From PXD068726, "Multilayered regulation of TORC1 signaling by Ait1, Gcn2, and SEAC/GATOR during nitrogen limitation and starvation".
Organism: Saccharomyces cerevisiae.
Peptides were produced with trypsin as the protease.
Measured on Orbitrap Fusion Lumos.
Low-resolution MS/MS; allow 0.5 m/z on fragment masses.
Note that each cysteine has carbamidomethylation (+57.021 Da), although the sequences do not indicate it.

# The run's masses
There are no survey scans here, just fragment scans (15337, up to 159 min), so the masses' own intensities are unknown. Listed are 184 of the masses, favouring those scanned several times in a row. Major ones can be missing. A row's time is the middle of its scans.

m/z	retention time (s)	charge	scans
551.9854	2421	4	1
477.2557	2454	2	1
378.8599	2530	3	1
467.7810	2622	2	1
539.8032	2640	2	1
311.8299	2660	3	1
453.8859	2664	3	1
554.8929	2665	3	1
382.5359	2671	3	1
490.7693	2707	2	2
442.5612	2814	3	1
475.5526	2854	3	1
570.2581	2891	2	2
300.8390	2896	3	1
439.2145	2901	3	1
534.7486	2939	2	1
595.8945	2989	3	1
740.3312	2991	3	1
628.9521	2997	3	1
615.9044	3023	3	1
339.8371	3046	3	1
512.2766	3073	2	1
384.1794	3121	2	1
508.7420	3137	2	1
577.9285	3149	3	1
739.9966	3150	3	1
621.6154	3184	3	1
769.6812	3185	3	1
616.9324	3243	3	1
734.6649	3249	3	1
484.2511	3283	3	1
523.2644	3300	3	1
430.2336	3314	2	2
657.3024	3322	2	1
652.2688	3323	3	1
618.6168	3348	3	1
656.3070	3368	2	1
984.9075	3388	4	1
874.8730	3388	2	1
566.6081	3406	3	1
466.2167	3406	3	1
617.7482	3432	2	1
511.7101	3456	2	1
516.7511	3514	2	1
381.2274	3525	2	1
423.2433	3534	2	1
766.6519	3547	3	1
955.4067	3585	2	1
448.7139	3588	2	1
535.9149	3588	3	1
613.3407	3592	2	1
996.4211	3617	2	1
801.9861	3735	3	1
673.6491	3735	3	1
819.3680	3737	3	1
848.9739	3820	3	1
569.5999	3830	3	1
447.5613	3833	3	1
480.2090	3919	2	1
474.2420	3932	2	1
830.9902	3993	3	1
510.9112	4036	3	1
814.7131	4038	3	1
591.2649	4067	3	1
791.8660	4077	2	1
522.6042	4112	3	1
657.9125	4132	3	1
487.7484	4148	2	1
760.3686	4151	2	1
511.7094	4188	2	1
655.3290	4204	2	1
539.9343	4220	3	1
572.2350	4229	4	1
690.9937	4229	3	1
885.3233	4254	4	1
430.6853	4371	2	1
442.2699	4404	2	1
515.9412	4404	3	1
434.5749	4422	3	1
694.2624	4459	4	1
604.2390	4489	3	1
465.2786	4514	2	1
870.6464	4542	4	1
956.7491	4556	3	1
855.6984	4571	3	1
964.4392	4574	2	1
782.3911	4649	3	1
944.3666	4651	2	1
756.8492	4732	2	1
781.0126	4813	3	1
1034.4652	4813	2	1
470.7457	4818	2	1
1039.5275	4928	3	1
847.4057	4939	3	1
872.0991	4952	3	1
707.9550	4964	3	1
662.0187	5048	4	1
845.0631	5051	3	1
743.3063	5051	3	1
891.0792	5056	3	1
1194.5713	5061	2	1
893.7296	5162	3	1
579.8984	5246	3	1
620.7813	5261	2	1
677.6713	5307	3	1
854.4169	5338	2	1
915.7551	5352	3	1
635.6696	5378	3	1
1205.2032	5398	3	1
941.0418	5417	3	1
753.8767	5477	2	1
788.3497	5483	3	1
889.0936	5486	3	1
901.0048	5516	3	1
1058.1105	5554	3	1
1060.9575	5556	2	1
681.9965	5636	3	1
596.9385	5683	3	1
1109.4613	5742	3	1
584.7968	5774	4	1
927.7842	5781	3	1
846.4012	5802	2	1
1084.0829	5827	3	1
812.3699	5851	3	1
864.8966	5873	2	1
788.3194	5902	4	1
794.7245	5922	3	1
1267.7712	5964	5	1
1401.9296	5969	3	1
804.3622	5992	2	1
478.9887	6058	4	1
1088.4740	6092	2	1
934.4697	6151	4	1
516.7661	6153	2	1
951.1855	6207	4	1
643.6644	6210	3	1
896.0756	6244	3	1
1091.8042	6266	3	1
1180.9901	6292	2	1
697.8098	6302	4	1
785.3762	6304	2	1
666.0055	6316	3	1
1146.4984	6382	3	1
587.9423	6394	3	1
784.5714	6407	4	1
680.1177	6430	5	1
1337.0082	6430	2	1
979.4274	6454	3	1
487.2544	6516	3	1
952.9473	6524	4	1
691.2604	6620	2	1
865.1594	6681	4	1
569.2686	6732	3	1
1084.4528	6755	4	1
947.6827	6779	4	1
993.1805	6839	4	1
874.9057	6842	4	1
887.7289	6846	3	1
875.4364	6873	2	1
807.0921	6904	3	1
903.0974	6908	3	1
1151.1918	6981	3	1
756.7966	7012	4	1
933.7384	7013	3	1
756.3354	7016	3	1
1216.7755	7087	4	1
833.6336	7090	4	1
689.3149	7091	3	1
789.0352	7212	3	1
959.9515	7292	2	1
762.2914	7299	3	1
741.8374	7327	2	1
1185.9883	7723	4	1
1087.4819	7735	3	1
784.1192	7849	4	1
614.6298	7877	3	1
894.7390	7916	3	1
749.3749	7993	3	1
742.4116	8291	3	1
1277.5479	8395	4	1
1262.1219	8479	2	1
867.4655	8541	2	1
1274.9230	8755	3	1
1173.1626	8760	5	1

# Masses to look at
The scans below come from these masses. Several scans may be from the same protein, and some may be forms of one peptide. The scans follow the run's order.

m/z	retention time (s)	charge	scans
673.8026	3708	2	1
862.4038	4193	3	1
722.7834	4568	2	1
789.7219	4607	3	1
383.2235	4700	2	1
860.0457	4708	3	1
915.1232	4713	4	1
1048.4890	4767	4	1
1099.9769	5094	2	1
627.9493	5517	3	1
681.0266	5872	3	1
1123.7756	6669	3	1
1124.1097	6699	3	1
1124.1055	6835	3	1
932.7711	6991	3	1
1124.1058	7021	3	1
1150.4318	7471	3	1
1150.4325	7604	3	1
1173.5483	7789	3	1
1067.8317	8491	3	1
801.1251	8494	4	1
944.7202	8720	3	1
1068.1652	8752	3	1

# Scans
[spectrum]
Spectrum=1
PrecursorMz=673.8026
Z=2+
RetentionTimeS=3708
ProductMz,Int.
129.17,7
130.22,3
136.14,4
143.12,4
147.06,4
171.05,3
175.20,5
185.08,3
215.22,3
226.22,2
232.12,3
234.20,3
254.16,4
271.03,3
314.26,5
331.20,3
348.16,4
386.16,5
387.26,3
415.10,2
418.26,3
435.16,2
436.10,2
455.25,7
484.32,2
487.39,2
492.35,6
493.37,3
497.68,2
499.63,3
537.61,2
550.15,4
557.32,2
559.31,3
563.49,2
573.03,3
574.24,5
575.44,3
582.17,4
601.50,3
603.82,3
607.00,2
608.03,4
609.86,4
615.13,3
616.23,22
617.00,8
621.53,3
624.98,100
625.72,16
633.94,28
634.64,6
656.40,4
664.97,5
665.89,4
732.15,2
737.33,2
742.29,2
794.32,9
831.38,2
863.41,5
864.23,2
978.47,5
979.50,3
Call: NRDS[Phospho]GYGVSVGR
Confidence in the match: confident
Fragment annotation: p-H3PO4++ 624.98; y8 794.32; b4-H3PO4 455.25; y10-H3PO4 978.47; y6 574.24; y1 175.20; y9-H3PO4 863.41; b3 386.16; immonium Y 136.14; a5 582.17; b2-NH3 254.16; y2 232.12; y10-H3PO4 M+1 979.50; y4 418.26; b2 271.03; y6 M+1 575.44; y3 331.20; y7 737.33; b8-H3PO4 831.38; y9-H3PO4 M+1 864.23; b7-H3PO4 732.15; y6-NH3 557.32

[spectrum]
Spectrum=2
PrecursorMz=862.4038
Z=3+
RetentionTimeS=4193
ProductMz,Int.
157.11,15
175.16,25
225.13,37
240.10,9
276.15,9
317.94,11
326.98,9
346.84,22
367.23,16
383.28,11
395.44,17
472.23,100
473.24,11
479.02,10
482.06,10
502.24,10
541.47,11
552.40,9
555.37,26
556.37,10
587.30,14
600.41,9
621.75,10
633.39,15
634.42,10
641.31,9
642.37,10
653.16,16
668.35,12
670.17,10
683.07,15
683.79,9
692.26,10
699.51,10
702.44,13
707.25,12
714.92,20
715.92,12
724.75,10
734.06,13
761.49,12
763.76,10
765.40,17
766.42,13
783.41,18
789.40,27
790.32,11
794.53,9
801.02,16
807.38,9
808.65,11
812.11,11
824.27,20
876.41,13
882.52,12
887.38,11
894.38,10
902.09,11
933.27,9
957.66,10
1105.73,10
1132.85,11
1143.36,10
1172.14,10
Call: HSGISSTLVSANNDNNSPHT[Phospho]PVTR
Confidence in the match: probable
Fragment annotation: y4 472.23; b2 225.13; y7-H3PO4 789.40; y5-H3PO4 555.37; y1 175.16; b8 783.41; b8-H2O 765.40; a4 367.23; y1-H2O 157.11; y8-H3PO4 876.41; b9 882.52; y7 887.38; y16++ 902.09; y4 M+1 473.24; a7 642.37; y5-H3PO4 M+1 556.37; b14++ 692.26; y2 276.15

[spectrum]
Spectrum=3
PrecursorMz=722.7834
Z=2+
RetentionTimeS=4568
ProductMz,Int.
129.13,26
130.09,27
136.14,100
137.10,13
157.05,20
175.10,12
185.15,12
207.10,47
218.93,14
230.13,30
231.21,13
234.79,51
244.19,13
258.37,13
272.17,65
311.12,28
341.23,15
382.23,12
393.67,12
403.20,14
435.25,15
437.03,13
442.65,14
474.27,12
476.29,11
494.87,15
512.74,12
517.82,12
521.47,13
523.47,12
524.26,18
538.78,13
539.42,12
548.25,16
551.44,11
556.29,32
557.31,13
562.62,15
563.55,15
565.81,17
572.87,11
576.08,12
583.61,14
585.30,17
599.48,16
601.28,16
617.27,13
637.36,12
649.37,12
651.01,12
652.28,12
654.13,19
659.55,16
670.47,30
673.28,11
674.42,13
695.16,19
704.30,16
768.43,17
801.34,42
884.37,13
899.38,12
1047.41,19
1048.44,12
Call: YAYM[Oxidation]MNSQS[Phospho]PR picked at isotope +1
Confidence in the match: probable
Fragment annotation: y2 272.17; b2 234.79; a2 207.10; y7-H3PO4 801.34; y5-H3PO4 or y9-H3PO4++ 556.29; y6-H3PO4 670.47; y1-H2O 157.05; y5 654.13; y6 768.43; y3-H3PO4 341.23; y1 175.10; y7 899.38; p-H3PO4++ 673.28

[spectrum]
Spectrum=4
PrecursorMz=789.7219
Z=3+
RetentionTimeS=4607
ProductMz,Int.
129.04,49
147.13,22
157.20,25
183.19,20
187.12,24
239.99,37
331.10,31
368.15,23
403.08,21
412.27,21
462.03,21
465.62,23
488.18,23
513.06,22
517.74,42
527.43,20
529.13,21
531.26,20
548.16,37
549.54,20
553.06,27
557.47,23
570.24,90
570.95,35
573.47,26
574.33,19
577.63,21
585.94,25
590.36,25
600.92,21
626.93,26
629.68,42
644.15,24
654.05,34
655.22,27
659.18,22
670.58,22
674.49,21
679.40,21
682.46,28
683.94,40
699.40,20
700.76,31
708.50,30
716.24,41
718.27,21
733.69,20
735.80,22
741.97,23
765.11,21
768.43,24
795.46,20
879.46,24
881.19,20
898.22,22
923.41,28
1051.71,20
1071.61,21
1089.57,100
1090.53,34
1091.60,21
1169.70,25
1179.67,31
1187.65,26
Call: RPTSQPQQQQPLYNASLSS[Phospho]R picked at isotope +1
Confidence in the match: possible
Also possible: RPTSQPQQQQPLYNASLS[Phospho]SR picked at isotope +1, possible; RPTSQPQQQQPLYNAS[Phospho]LSSR picked at isotope +1, unlikely
Localization is not certain.
Fragment annotation under the best match: b5 570.24; a1 129.04; y3-H3PO4 331.10; b10 1179.67; y6-H2O 682.46; b8 923.41; y10 1187.65; y1-H2O 157.20; b10++ 590.36; y8-H3PO4 879.46; y3-NH3 412.27; b7 795.46; y5-H3PO4 531.26; b9 1051.71

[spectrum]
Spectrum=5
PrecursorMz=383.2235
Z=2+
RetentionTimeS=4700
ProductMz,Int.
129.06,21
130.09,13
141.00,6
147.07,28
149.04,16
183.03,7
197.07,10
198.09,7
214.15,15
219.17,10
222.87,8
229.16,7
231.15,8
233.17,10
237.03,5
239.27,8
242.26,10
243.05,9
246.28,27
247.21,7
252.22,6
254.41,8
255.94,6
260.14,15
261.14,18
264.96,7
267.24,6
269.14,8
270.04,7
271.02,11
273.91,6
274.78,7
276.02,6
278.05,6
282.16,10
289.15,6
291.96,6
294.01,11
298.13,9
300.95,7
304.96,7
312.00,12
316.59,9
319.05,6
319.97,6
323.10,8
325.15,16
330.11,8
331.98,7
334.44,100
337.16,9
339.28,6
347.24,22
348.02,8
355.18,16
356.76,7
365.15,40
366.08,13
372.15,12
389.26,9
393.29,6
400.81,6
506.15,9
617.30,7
Call: no peptide assigned

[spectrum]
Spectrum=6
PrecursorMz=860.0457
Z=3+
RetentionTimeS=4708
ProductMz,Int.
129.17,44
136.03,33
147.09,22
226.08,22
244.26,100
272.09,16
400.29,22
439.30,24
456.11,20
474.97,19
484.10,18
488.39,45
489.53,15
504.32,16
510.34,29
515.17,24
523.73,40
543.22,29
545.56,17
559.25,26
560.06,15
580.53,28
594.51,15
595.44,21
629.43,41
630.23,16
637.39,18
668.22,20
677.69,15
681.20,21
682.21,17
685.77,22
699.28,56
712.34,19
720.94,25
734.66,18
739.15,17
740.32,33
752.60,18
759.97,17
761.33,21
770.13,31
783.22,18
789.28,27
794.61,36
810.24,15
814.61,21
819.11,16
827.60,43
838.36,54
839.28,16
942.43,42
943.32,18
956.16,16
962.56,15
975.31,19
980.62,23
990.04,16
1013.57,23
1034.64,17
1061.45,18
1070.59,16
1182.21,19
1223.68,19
Call: RDS[Phospho]DNAVHAAAS[Phospho]PLAPSNTPSDPK
Confidence in the match: confident
Fragment annotation: y2 244.26; b7 838.36; b8++ 488.39; a1 or y1-H2O 129.17; p-H3PO4+++ 827.60; y9 942.43; b12-H3PO4++ 629.43; b9++ 523.73; b7-H3PO4 740.32; b15-H3PO4++ or y22+++ 770.13; y5 543.22; b10-H3PO4++ 510.34; b10++ 559.25; b3 or b8-H3PO4++ 439.30; y10 1013.57; y1 147.09; b4-H3PO4 456.11; b5 668.22; b8 975.31; b9-H3PO4++ 474.97; y12 1223.68; y9 M+1 943.32; b21-H3PO4++ or y21-H2O++ 1061.45; b14++ 783.22; b14-H3PO4++ 734.66; b6 739.15; b7 M+1 839.28; b2 272.09; y19++ 956.16; b15++ 819.11; y21++ 1070.59

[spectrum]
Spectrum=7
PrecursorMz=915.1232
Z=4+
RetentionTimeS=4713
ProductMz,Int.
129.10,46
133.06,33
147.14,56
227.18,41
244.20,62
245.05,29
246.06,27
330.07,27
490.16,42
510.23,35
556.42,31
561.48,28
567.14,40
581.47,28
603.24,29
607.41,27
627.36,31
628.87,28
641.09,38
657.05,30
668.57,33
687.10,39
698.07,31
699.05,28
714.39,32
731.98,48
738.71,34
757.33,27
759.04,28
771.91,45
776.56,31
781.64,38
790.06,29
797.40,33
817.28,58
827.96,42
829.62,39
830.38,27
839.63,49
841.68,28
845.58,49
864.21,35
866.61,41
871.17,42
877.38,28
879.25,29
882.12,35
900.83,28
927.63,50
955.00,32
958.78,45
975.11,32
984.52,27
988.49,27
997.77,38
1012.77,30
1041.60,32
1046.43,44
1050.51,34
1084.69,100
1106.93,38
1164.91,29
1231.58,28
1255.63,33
Call: DQY[Phospho]EQDHEDATM[Oxidation]ENLSLNDRDGGGDNHEEVK picked at isotope +1
Confidence in the match: possible
Also possible: DQYEQDHEDAT[Phospho]M[Oxidation]ENLSLNDRDGGGDNHEEVK picked at isotope +1, unlikely; DQYEQDHEDATM[Oxidation]ENLS[Phospho]LNDRDGGGDNHEEVK picked at isotope +1, unlikely
Localization is not certain.
Fragment annotation under the best match: b2 244.20; y1 147.14; y8 927.63; y1-H2O 129.10; b15++ 958.78; y15++ 827.96; y10 1041.60; y12++ or y18+++ 657.05; y16+++ 581.47; y9 984.52

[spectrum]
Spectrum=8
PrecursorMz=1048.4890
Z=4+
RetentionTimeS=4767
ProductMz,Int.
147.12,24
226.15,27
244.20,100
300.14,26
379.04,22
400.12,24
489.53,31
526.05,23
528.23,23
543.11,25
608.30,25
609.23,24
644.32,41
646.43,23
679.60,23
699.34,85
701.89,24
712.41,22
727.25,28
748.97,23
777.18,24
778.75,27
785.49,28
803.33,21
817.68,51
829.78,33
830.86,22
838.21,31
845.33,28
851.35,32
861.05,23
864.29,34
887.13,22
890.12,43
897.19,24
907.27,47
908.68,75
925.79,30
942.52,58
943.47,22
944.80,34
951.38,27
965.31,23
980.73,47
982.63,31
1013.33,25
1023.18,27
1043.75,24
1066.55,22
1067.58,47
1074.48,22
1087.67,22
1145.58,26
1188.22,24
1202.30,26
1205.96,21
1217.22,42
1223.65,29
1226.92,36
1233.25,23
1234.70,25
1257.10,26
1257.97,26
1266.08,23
Call: ENDTTTTTNTTLQDRRDS[Phospho]DNAVHAAASPLAPSNTPSDPK picked at isotope +1
Confidence in the match: unlikely
Also possible: ENDT[Phospho]TTTTNTTLQDRRDSDNAVHAAASPLAPSNTPSDPK picked at isotope +1, unlikely; ENDTTTTTNTTLQDRRDSDNAVHAAAS[Phospho]PLAPSNTPSDPK picked at isotope +1, unlikely; ENDTT[Phospho]TTTNTTLQDRRDSDNAVHAAASPLAPSNTPSDPK picked at isotope +1, unlikely
Localization is not certain.
Fragment annotation under the best match: y2 244.20; y9 942.52; b23+++ 890.12; y6 644.32; b8 864.29; b17++ 982.63; y12 1223.65; y8 845.33; y2-H2O or b2-H2O 226.15; y1 147.12; p-H2O++++ 1043.75; b19-H3PO4++ 1074.48; y9 M+1 943.47

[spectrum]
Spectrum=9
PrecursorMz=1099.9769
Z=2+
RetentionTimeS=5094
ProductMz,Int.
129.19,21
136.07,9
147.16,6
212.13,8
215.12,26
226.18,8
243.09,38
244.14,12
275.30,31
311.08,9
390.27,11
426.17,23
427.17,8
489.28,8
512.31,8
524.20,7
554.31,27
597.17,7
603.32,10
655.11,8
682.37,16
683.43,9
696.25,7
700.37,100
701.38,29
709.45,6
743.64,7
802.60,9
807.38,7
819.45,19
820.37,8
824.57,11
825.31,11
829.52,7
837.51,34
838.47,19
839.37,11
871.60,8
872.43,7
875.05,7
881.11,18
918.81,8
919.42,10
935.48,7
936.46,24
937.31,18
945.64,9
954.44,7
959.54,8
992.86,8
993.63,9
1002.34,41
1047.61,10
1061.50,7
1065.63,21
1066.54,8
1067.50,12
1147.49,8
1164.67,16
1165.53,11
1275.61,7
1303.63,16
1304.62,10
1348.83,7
Call: IELS[Phospho]DDS[Phospho]DVEVHPNVDKK
Confidence in the match: confident
Fragment annotation: y6 700.37; b2 243.09; y7 837.51; y2 275.30; y6 M+1 701.38; a2 215.12; y8 936.46; y1-H2O 129.19; y9 1065.63; y7 M+1 838.47; y7-H2O 819.45; y6-H2O 682.37; y10 1164.67; y3 390.27; y9-H2O 1047.61; y5 603.32; y9 M+1 1066.54; y7-H2O M+1 820.37; b2-NH3 226.18; y4 489.28; y12-H3PO4 1348.83; y1 147.16

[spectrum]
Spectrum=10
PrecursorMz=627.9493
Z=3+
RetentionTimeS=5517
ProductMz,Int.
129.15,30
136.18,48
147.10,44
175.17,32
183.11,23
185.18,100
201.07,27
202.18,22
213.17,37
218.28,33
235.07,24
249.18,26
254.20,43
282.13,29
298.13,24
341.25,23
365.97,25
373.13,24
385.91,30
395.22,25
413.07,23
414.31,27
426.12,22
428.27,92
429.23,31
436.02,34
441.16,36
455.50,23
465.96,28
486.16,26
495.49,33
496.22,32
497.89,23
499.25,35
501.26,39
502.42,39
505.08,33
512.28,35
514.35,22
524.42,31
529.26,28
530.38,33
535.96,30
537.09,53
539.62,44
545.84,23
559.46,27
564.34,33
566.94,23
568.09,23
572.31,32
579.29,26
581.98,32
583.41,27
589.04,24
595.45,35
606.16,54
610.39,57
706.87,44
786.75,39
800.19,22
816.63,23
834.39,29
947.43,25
Call: RPGS[Phospho]PNDMIDLTSQDR
Confidence in the match: confident
Fragment annotation: y5 606.16; y9++ 539.62; b2 254.20; y13++ 786.75; p-H3PO4+++ 595.45; y4 505.08; b10++ 581.98; y1 175.17; b9++ 524.42; a1 129.15; y7 834.39; y8 947.43

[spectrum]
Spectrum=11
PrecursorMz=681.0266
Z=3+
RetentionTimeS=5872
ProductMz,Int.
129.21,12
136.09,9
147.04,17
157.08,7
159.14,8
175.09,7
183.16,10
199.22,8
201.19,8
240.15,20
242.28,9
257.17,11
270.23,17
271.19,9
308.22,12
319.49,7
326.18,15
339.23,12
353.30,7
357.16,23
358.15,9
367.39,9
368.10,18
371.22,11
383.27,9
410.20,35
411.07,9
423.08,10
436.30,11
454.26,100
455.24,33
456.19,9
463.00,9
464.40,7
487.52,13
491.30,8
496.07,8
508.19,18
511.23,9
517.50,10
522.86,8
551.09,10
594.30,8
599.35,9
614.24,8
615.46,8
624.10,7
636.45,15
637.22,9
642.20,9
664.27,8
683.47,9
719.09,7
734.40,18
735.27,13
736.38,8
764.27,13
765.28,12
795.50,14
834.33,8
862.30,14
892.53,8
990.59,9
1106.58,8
Call: RLS[Phospho]APEQQQQLEVPPLK
Confidence in the match: confident
Fragment annotation: y4 454.26; b4-H3PO4 410.20; y4 M+1 455.24; y3 357.16; b6 734.40; b4 508.19; b2 270.23; y1 147.04; y7 795.50; b7 862.30; b7-H3PO4 764.27; b3-H3PO4 or y3-H2O 339.23; y4-H2O 436.30; b4-H3PO4 M+1 411.07; b2++ 136.09; b9-H3PO4++ 511.23; b8-H3PO4 892.53; b4-NH3 491.30; y12++ 719.09

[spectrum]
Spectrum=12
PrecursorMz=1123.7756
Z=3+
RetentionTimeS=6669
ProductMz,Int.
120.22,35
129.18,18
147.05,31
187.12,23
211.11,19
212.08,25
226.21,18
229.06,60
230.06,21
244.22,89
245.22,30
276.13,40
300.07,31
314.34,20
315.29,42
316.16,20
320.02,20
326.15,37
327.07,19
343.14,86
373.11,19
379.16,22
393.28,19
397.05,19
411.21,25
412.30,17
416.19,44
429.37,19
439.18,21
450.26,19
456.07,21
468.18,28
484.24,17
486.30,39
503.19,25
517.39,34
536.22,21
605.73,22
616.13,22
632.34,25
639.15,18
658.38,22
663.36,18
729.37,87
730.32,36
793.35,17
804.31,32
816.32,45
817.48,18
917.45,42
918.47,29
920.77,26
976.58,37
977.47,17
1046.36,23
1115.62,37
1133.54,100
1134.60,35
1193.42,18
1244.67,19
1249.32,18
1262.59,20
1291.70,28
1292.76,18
Call: NNNINS[Phospho]NSDDDDDEFGDFQSETSPDTTAPK
Confidence in the match: possible
Also possible: NNNINSNS[Phospho]DDDDDEFGDFQSETSPDTTAPK, possible; NNNINSNSDDDDDEFGDFQS[Phospho]ETSPDTTAPK, unlikely
Localization is not certain.
Fragment annotation under the best match: y11 1133.54; y2 244.22; y7 729.37; b3 343.14; b2 229.06; y8 816.32; y4 416.19; y3 315.29; y9 917.45; b3-NH3 326.15; y7 M+1 730.32; y11 M+1 1134.60; immonium F 120.22; y5 517.39; y1 147.05; y9 M+1 918.47; y6 632.34; b2-NH3 212.08; y10 1046.36; b4-NH3 439.18; b4 456.07; b2-H2O 211.11; y1-H2O 129.18; b6-H3PO4 639.15; y2-H2O 226.21; y8 M+1 817.48

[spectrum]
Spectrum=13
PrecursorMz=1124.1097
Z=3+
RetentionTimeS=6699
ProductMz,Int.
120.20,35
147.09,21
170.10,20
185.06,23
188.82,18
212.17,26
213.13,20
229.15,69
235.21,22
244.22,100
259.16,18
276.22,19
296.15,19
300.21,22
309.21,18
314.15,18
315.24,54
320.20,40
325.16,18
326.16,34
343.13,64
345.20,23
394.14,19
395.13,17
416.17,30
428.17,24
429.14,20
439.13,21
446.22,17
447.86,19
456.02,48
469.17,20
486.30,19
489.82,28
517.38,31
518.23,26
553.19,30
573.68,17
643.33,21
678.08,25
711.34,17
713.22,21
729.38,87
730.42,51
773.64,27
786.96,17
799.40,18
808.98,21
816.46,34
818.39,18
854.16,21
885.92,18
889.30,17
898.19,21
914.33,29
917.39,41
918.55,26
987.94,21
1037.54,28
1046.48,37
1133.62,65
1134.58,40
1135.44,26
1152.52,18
Call: NNNINSNS[Phospho]DDDDDEFGDFQSETSPDTTAPK picked at isotope +1
Confidence in the match: possible
Also possible: NNNINS[Phospho]NSDDDDDEFGDFQSETSPDTTAPK picked at isotope +1, possible
Localization is not certain.
Fragment annotation under the best match: y2 244.22; y7 729.38; b2 229.15; y11 1133.62; b3 343.13; y3 315.24; y7 M+1 730.42; y9 917.39; y11 M+1 1134.58; y10 1046.48; immonium F 120.20; y8 816.46; b3-NH3 326.16; y5 517.38; y4 416.17; y9 M+1 918.55; y1 147.09; b3-H2O 325.16; y5++ 259.16; y8-NH3 799.40; y7-H2O 711.34

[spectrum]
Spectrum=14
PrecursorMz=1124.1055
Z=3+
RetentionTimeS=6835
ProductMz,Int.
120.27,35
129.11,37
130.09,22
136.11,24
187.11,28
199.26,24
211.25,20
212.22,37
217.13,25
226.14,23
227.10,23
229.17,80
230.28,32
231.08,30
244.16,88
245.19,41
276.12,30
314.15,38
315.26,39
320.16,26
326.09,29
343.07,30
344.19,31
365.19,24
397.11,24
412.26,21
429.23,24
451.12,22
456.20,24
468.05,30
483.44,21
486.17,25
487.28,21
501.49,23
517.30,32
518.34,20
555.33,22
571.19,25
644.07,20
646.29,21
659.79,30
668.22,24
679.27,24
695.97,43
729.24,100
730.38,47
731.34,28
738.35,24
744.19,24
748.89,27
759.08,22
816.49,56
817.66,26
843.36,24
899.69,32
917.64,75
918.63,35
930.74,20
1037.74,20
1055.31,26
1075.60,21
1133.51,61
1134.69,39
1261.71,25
Call: NNNINS[Phospho]NSDDDDDEFGDFQSETSPDTTAPK picked at isotope +1
Confidence in the match: possible
Also possible: NNNINSNS[Phospho]DDDDDEFGDFQSETSPDTTAPK picked at isotope +1, unlikely; NNNIN[Deamidated]SNSDDDDDEFGDFQS[Phospho]ETSPDTTAPK, unlikely
Fragment annotation under the best match: y7 729.24; y2 244.16; b2 229.17; y9 917.64; y11 1133.51; y8 816.49; y7 M+1 730.38; y11 M+1 1134.69; y3 315.26; y1-H2O 129.11; immonium F 120.27; y9 M+1 918.63; y5 517.30; b3 343.07; b3-NH3 326.09; b18++ 1055.31; y8 M+1 817.66; y12 1261.71; b4 456.20; y7++ 365.19; y2-H2O 226.14

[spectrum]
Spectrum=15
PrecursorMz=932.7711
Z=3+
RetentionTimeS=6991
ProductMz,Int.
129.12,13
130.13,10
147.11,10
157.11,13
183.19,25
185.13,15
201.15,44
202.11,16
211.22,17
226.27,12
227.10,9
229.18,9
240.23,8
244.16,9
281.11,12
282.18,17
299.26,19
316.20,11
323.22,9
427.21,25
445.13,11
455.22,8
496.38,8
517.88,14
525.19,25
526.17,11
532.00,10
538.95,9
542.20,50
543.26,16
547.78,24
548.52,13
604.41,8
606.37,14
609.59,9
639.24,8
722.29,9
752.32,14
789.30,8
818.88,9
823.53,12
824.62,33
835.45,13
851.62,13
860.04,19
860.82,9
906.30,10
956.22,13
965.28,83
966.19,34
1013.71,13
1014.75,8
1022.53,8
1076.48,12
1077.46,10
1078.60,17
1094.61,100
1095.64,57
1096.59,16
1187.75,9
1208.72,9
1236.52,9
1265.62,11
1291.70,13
Call: EVPSNQDPLAVSAS[Phospho]NLPEFDRDSTK
Confidence in the match: possible
Also possible: EVPSNQDPLAVS[Phospho]ASNLPEFDRDSTK, possible
Localization is not certain.
Fragment annotation under the best match: y9 1094.61; b18++ or y17++ 965.28; y9 M+1 1095.64; a2 201.15; y9++ 547.78; y16-H3PO4++ 860.04; b7-H2O 752.32; y5 606.37; y1-H2O 129.12; y9-H2O 1076.48; y1 147.11; y9-H2O M+1 1077.46; b2 229.18; y22++ 1236.52; y10++ 604.41; y19-H3PO4++ 1022.53

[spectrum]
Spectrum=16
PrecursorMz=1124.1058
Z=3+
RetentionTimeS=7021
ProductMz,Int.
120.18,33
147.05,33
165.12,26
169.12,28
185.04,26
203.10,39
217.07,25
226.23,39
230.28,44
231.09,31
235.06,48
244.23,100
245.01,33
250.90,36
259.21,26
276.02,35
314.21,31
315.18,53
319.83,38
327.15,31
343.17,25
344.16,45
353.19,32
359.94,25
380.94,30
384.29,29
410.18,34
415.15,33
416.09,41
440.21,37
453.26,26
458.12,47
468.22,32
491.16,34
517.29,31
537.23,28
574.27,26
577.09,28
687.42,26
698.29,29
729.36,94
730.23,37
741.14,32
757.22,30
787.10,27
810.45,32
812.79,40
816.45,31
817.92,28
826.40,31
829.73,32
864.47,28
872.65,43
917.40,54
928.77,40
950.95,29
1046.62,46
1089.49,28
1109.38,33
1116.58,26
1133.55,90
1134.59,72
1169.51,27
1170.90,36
Call: NN[Deamidated]NINSNS[Phospho]DDDDDEFGDFQSETSPDTTAPK
Confidence in the match: possible
Also possible: N[Deamidated]NNINSNS[Phospho]DDDDDEFGDFQSETSPDTTAPK, unlikely; NNN[Deamidated]INSNS[Phospho]DDDDDEFGDFQSETSPDTTAPK, unlikely
Fragment annotation under the best match: y2 244.23; y7 729.36; y11 1133.55; y11 M+1 1134.59; y9 917.40; y3 315.18; b3 344.16; y17++ 928.77; y7 M+1 730.23; y1 147.05; immonium F 120.18; y5 517.29; y8 816.45; y16++ 864.47; b10 1169.51; y5++ 259.21; y11-NH3 1116.58

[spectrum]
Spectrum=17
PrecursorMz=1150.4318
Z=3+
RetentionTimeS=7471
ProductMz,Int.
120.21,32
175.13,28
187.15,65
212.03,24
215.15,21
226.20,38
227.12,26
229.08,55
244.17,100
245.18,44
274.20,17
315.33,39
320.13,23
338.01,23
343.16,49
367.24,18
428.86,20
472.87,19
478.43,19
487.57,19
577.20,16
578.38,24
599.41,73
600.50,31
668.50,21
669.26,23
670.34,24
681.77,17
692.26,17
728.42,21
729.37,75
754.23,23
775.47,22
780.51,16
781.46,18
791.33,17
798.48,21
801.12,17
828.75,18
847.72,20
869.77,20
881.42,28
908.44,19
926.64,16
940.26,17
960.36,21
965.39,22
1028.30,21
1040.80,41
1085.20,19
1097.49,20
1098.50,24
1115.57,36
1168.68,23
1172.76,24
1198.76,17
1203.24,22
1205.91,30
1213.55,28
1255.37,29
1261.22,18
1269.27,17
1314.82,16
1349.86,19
Call: NNNINS[Phospho]NSDDDDDEFGDFQSETS[Phospho]PDTTAPK
Confidence in the match: possible
Also possible: NNNINSNS[Phospho]DDDDDEFGDFQSETS[Phospho]PDTTAPK, unlikely
Localization is not certain.
Fragment annotation under the best match: y2 244.17; y7 729.37; b2 229.08; b3 343.16; y3 315.33; y2-H2O 226.20; y11-H3PO4 1115.57; immonium F 120.21; y11 1213.55; b2-NH3 212.03; y8-H3PO4 798.48

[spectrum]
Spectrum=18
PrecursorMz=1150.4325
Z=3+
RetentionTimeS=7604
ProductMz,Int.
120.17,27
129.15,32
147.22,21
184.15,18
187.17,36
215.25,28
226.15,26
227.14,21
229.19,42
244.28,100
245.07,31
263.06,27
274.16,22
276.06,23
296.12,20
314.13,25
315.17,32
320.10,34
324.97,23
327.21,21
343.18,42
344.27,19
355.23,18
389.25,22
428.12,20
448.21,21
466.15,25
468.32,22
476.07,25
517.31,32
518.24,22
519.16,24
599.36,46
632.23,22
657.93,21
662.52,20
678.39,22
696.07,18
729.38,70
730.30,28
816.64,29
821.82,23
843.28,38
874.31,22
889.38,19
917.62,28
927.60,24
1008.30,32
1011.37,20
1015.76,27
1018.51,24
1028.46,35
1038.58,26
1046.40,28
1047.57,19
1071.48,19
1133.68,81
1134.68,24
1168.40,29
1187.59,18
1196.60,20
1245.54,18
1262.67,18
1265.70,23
Call: NNNINS[Phospho]NS[Phospho]DDDDDEFGDFQSETSPDTTAPK
Confidence in the match: likely
Also possible: NNNINS[Phospho]NSDDDDDEFGDFQS[Phospho]ETSPDTTAPK, unlikely
Localization is not certain.
Fragment annotation under the best match: y2 244.28; y11 1133.68; y7 729.38; b3 343.18; b2 229.19; y1-H2O 129.15; y5 517.31; y3 or a3 315.17; y8 816.64; y7 M+1 730.30; y9 917.62; immonium F 120.17; y2-H2O 226.15; y11 M+1 1134.68; b8 1018.51; y6 632.23; y1 147.22

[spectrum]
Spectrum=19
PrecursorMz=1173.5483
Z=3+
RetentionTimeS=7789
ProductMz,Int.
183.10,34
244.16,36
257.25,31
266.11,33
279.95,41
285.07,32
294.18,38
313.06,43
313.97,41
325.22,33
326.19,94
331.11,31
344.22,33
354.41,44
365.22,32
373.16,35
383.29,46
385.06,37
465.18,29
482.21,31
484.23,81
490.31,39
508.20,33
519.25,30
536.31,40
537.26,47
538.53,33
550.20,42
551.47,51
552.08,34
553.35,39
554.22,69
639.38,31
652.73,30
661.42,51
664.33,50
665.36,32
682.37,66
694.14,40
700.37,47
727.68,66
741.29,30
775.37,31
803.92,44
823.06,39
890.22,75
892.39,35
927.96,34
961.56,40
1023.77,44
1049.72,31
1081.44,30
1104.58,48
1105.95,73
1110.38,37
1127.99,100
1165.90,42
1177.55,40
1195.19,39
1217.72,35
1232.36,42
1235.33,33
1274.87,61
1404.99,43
Call: QQQDSIPDLIDLDDSTSTTNNITIDNGNNDNK
Confidence in the match: probable
Fragment annotation: y8 890.22; y6 661.42; y10 1104.58; b6 700.37; y4 490.31; y11 1217.72; b2 257.25; y7 775.37

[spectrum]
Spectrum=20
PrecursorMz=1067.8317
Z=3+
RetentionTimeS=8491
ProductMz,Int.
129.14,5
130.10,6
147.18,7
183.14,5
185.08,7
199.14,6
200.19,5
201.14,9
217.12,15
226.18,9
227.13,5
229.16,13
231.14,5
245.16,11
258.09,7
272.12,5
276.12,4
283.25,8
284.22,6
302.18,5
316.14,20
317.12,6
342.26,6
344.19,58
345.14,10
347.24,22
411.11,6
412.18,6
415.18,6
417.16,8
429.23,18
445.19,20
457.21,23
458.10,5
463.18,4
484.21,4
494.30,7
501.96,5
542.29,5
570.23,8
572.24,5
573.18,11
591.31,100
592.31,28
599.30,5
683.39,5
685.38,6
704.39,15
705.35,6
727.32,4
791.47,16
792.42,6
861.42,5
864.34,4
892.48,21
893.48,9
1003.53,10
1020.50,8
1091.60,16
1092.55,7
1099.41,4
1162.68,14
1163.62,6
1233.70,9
Call: IDDLLDWDGPKS[Phospho]DTDTTAAAQTSLPFAEK
Confidence in the match: possible
Also possible: IDDLLDWDGPKSDT[Phospho]DTTAAAQTSLPFAEK, unlikely; IDDLLDWDGPKSDTDT[Phospho]TAAAQTSLPFAEK, unlikely; IDDLLDWDGPKSDTDTT[Phospho]AAAQTSLPFAEK, unlikely
Localization is not certain.
Fragment annotation under the best match: y5 591.31; b3 344.19; y5 M+1 592.31; b4 457.21; y3 347.24; y8 892.48; a3 316.14; a4 429.23; y10 1091.60; y7 791.47; y6 704.39; y11 1162.68; b2 229.16; y9-NH3 1003.53; y8 M+1 893.48; a2 201.14; y12 1233.70; b5 570.23; y4 494.30; y2-H2O 258.09; y10 M+1 1092.55; y1 147.18; y1-NH3 130.10; y6 M+1 705.35; y11 M+1 1163.62; y7 M+1 792.42; b6 685.38; y1-H2O 129.14; b4 M+1 458.10; y2 276.12

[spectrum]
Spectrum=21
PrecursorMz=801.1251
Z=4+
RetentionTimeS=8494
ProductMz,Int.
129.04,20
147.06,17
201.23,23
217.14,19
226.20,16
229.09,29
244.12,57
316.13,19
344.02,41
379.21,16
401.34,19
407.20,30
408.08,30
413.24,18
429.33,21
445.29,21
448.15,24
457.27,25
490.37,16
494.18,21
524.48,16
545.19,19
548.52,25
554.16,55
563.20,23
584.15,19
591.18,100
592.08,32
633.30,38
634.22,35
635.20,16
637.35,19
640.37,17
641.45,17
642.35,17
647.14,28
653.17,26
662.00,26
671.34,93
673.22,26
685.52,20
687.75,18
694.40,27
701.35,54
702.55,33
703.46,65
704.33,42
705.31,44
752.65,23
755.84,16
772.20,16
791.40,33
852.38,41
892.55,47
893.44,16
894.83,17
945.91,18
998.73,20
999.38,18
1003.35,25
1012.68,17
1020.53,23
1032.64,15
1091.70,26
Call: IDDLLDWDGPKS[Phospho]DTDTTAAAQTSLPFAEK
Confidence in the match: unlikely
Also possible: IDDLLDWDGPKSDTDTT[Phospho]AAAQTSLPFAEK, unlikely; IDDLLDWDGPKSDTDT[Phospho]TAAAQTSLPFAEK, unlikely; IDDLLDWDGPKSDT[Phospho]DTTAAAQTSLPFAEK, unlikely
Localization is not certain.
Fragment annotation under the best match: y5 591.18; y8 892.55; b3 344.02; y7 791.40; y5 M+1 592.08; b2 229.09; b20++ or y10 1091.70; b4 457.27; a2 201.23; y9 or b18++ 1020.53; y4 494.18; y1-H2O 129.04; a3 316.13; y1 147.06; y8 M+1 893.44

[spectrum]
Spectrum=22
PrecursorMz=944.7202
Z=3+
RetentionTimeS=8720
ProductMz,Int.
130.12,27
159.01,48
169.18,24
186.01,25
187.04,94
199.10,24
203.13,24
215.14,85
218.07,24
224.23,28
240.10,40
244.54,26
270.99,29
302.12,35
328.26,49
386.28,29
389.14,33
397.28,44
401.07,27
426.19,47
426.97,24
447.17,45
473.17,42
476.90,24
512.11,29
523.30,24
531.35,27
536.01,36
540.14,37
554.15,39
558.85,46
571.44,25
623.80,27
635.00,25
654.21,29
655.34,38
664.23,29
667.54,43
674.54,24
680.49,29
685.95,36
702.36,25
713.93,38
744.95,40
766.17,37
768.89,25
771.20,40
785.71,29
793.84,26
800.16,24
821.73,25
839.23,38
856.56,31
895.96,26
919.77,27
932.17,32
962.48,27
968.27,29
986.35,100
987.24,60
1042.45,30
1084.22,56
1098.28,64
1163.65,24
Call: unknown

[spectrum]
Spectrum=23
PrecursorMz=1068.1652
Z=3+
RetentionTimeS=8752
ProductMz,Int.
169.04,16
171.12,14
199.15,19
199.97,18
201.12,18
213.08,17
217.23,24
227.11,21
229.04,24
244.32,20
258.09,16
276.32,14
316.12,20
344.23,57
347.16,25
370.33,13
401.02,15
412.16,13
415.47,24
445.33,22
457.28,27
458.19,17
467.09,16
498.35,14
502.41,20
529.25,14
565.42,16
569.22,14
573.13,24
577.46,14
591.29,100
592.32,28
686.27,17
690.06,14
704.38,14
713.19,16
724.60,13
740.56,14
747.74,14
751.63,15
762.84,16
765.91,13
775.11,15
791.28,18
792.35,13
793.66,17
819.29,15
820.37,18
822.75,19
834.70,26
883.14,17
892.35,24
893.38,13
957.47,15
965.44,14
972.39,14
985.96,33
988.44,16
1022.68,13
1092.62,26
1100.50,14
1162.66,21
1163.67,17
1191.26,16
Call: IDDLLDWDGPKS[Phospho]DTDTTAAAQTSLPFAEK picked at isotope +1
Confidence in the match: unlikely
Also possible: IDDLLDWDGPKSDTDT[Phospho]TAAAQTSLPFAEK picked at isotope +1, unlikely; IDDLLDWDGPKSDTDTT[Phospho]AAAQTSLPFAEK picked at isotope +1, unlikely; IDDLLDWDGPKSDT[Phospho]DTTAAAQTSLPFAEK picked at isotope +1, unlikely
Localization is not certain.
Fragment annotation under the best match: y5 591.29; b3 344.23; y27-H2O+++ 985.96; y5 M+1 592.32; b4 457.28; y3 347.16; b2 229.04; y8 892.35; y11 1162.66; a3 316.12; y7 791.28; y11 M+1 1163.67; y2-H2O 258.09; y6 704.38; y2 276.32; y8 M+1 893.38

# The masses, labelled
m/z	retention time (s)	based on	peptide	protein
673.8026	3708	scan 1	NRDS[Phospho]GYGVSVGR	HOM2
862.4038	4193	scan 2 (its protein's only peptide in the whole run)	HSGISSTLVSANNDNNSPHT[Phospho]PVTR	POM34 (rests on one peptide)
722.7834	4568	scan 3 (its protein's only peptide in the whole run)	YAYM[Oxidation]MNSQS[Phospho]PR picked at isotope +1	POM34 (rests on one peptide)
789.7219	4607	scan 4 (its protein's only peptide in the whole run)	RPTSQPQQQQPLYNASLSS[Phospho]R picked at isotope +1 (site uncertain)	ALK1 (rests on one peptide)
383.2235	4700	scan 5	unassigned	-
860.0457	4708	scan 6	RDS[Phospho]DNAVHAAAS[Phospho]PLAPSNTPSDPK	UME6
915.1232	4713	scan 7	DQY[Phospho]EQDHEDATM[Oxidation]ENLSLNDRDGGGDNHEEVK picked at isotope +1 (site uncertain)	CDC37
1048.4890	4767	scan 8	ENDTTTTTNTTLQDRRDS[Phospho]DNAVHAAASPLAPSNTPSDPK picked at isotope +1 (only a guess)	UME6, if the peptide is right
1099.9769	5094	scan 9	IELS[Phospho]DDS[Phospho]DVEVHPNVDKK	CDC37
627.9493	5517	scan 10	RPGS[Phospho]PNDMIDLTSQDR	TY2B-C (or a close relative)
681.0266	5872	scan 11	RLS[Phospho]APEQQQQLEVPPLK	UME6
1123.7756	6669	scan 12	NNNINS[Phospho]NSDDDDDEFGDFQSETSPDTTAPK (site uncertain)	ENT5
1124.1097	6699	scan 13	NNNINSNS[Phospho]DDDDDEFGDFQSETSPDTTAPK picked at isotope +1 (site uncertain)	ENT5
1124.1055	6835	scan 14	NNNINS[Phospho]NSDDDDDEFGDFQSETSPDTTAPK picked at isotope +1 (only a guess)	ENT5, if the peptide is right
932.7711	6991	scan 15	EVPSNQDPLAVSAS[Phospho]NLPEFDRDSTK (site uncertain)	TY2B-C (or a close relative)
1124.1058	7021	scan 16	NN[Deamidated]NINSNS[Phospho]DDDDDEFGDFQSETSPDTTAPK (uncertain)	ENT5
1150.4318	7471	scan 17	NNNINS[Phospho]NSDDDDDEFGDFQSETS[Phospho]PDTTAPK (uncertain)	ENT5, if the peptide is right
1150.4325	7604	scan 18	NNNINS[Phospho]NS[Phospho]DDDDDEFGDFQSETSPDTTAPK (site uncertain)	ENT5
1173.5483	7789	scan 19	QQQDSIPDLIDLDDSTSTTNNITIDNGNNDNK	ENT5
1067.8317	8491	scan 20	IDDLLDWDGPKS[Phospho]DTDTTAAAQTSLPFAEK (site uncertain)	ENT5
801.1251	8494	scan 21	IDDLLDWDGPKS[Phospho]DTDTTAAAQTSLPFAEK (site uncertain)	ENT5
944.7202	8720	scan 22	unassigned	-
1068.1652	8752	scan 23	IDDLLDWDGPKS[Phospho]DTDTTAAAQTSLPFAEK picked at isotope +1 (site uncertain)	ENT5

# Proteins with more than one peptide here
- Scans 2 and 3: 2 peptides of Nucleoporin POM34 (POM34, Q12445). These scans cover residues 254-277 and 286-296 of its 299 residues.
- Scans 6 and 11: 2 peptides of Transcriptional regulatory protein UME6 (UME6, P39001). These scans cover residues 139-162 and 643-659 of its 836 residues. Scan 8 may belong here too.
- Scans 7 and 9: 2 peptides of Hsp90 co-chaperone Cdc37 (CDC37, P06101). These scans cover residues 11-28 and 469-499 of its 506 residues.
- Scans 10 and 15: 2 peptides of Transposon Ty2-C Gag-Pol polyprotein (TY2B-C, P25384). These scans cover residues 25-49 and 1028-1043 of its 1770 residues. Each could also come from a close relative.
- Scans 12, 13, 16, 18, 19, 20, 21 and 23: 3 peptides of Epsin-5 (ENT5, Q03769). These scans cover residues 285-346 and 352-380 of its 411 residues. Scans 14 and 17 may belong here too.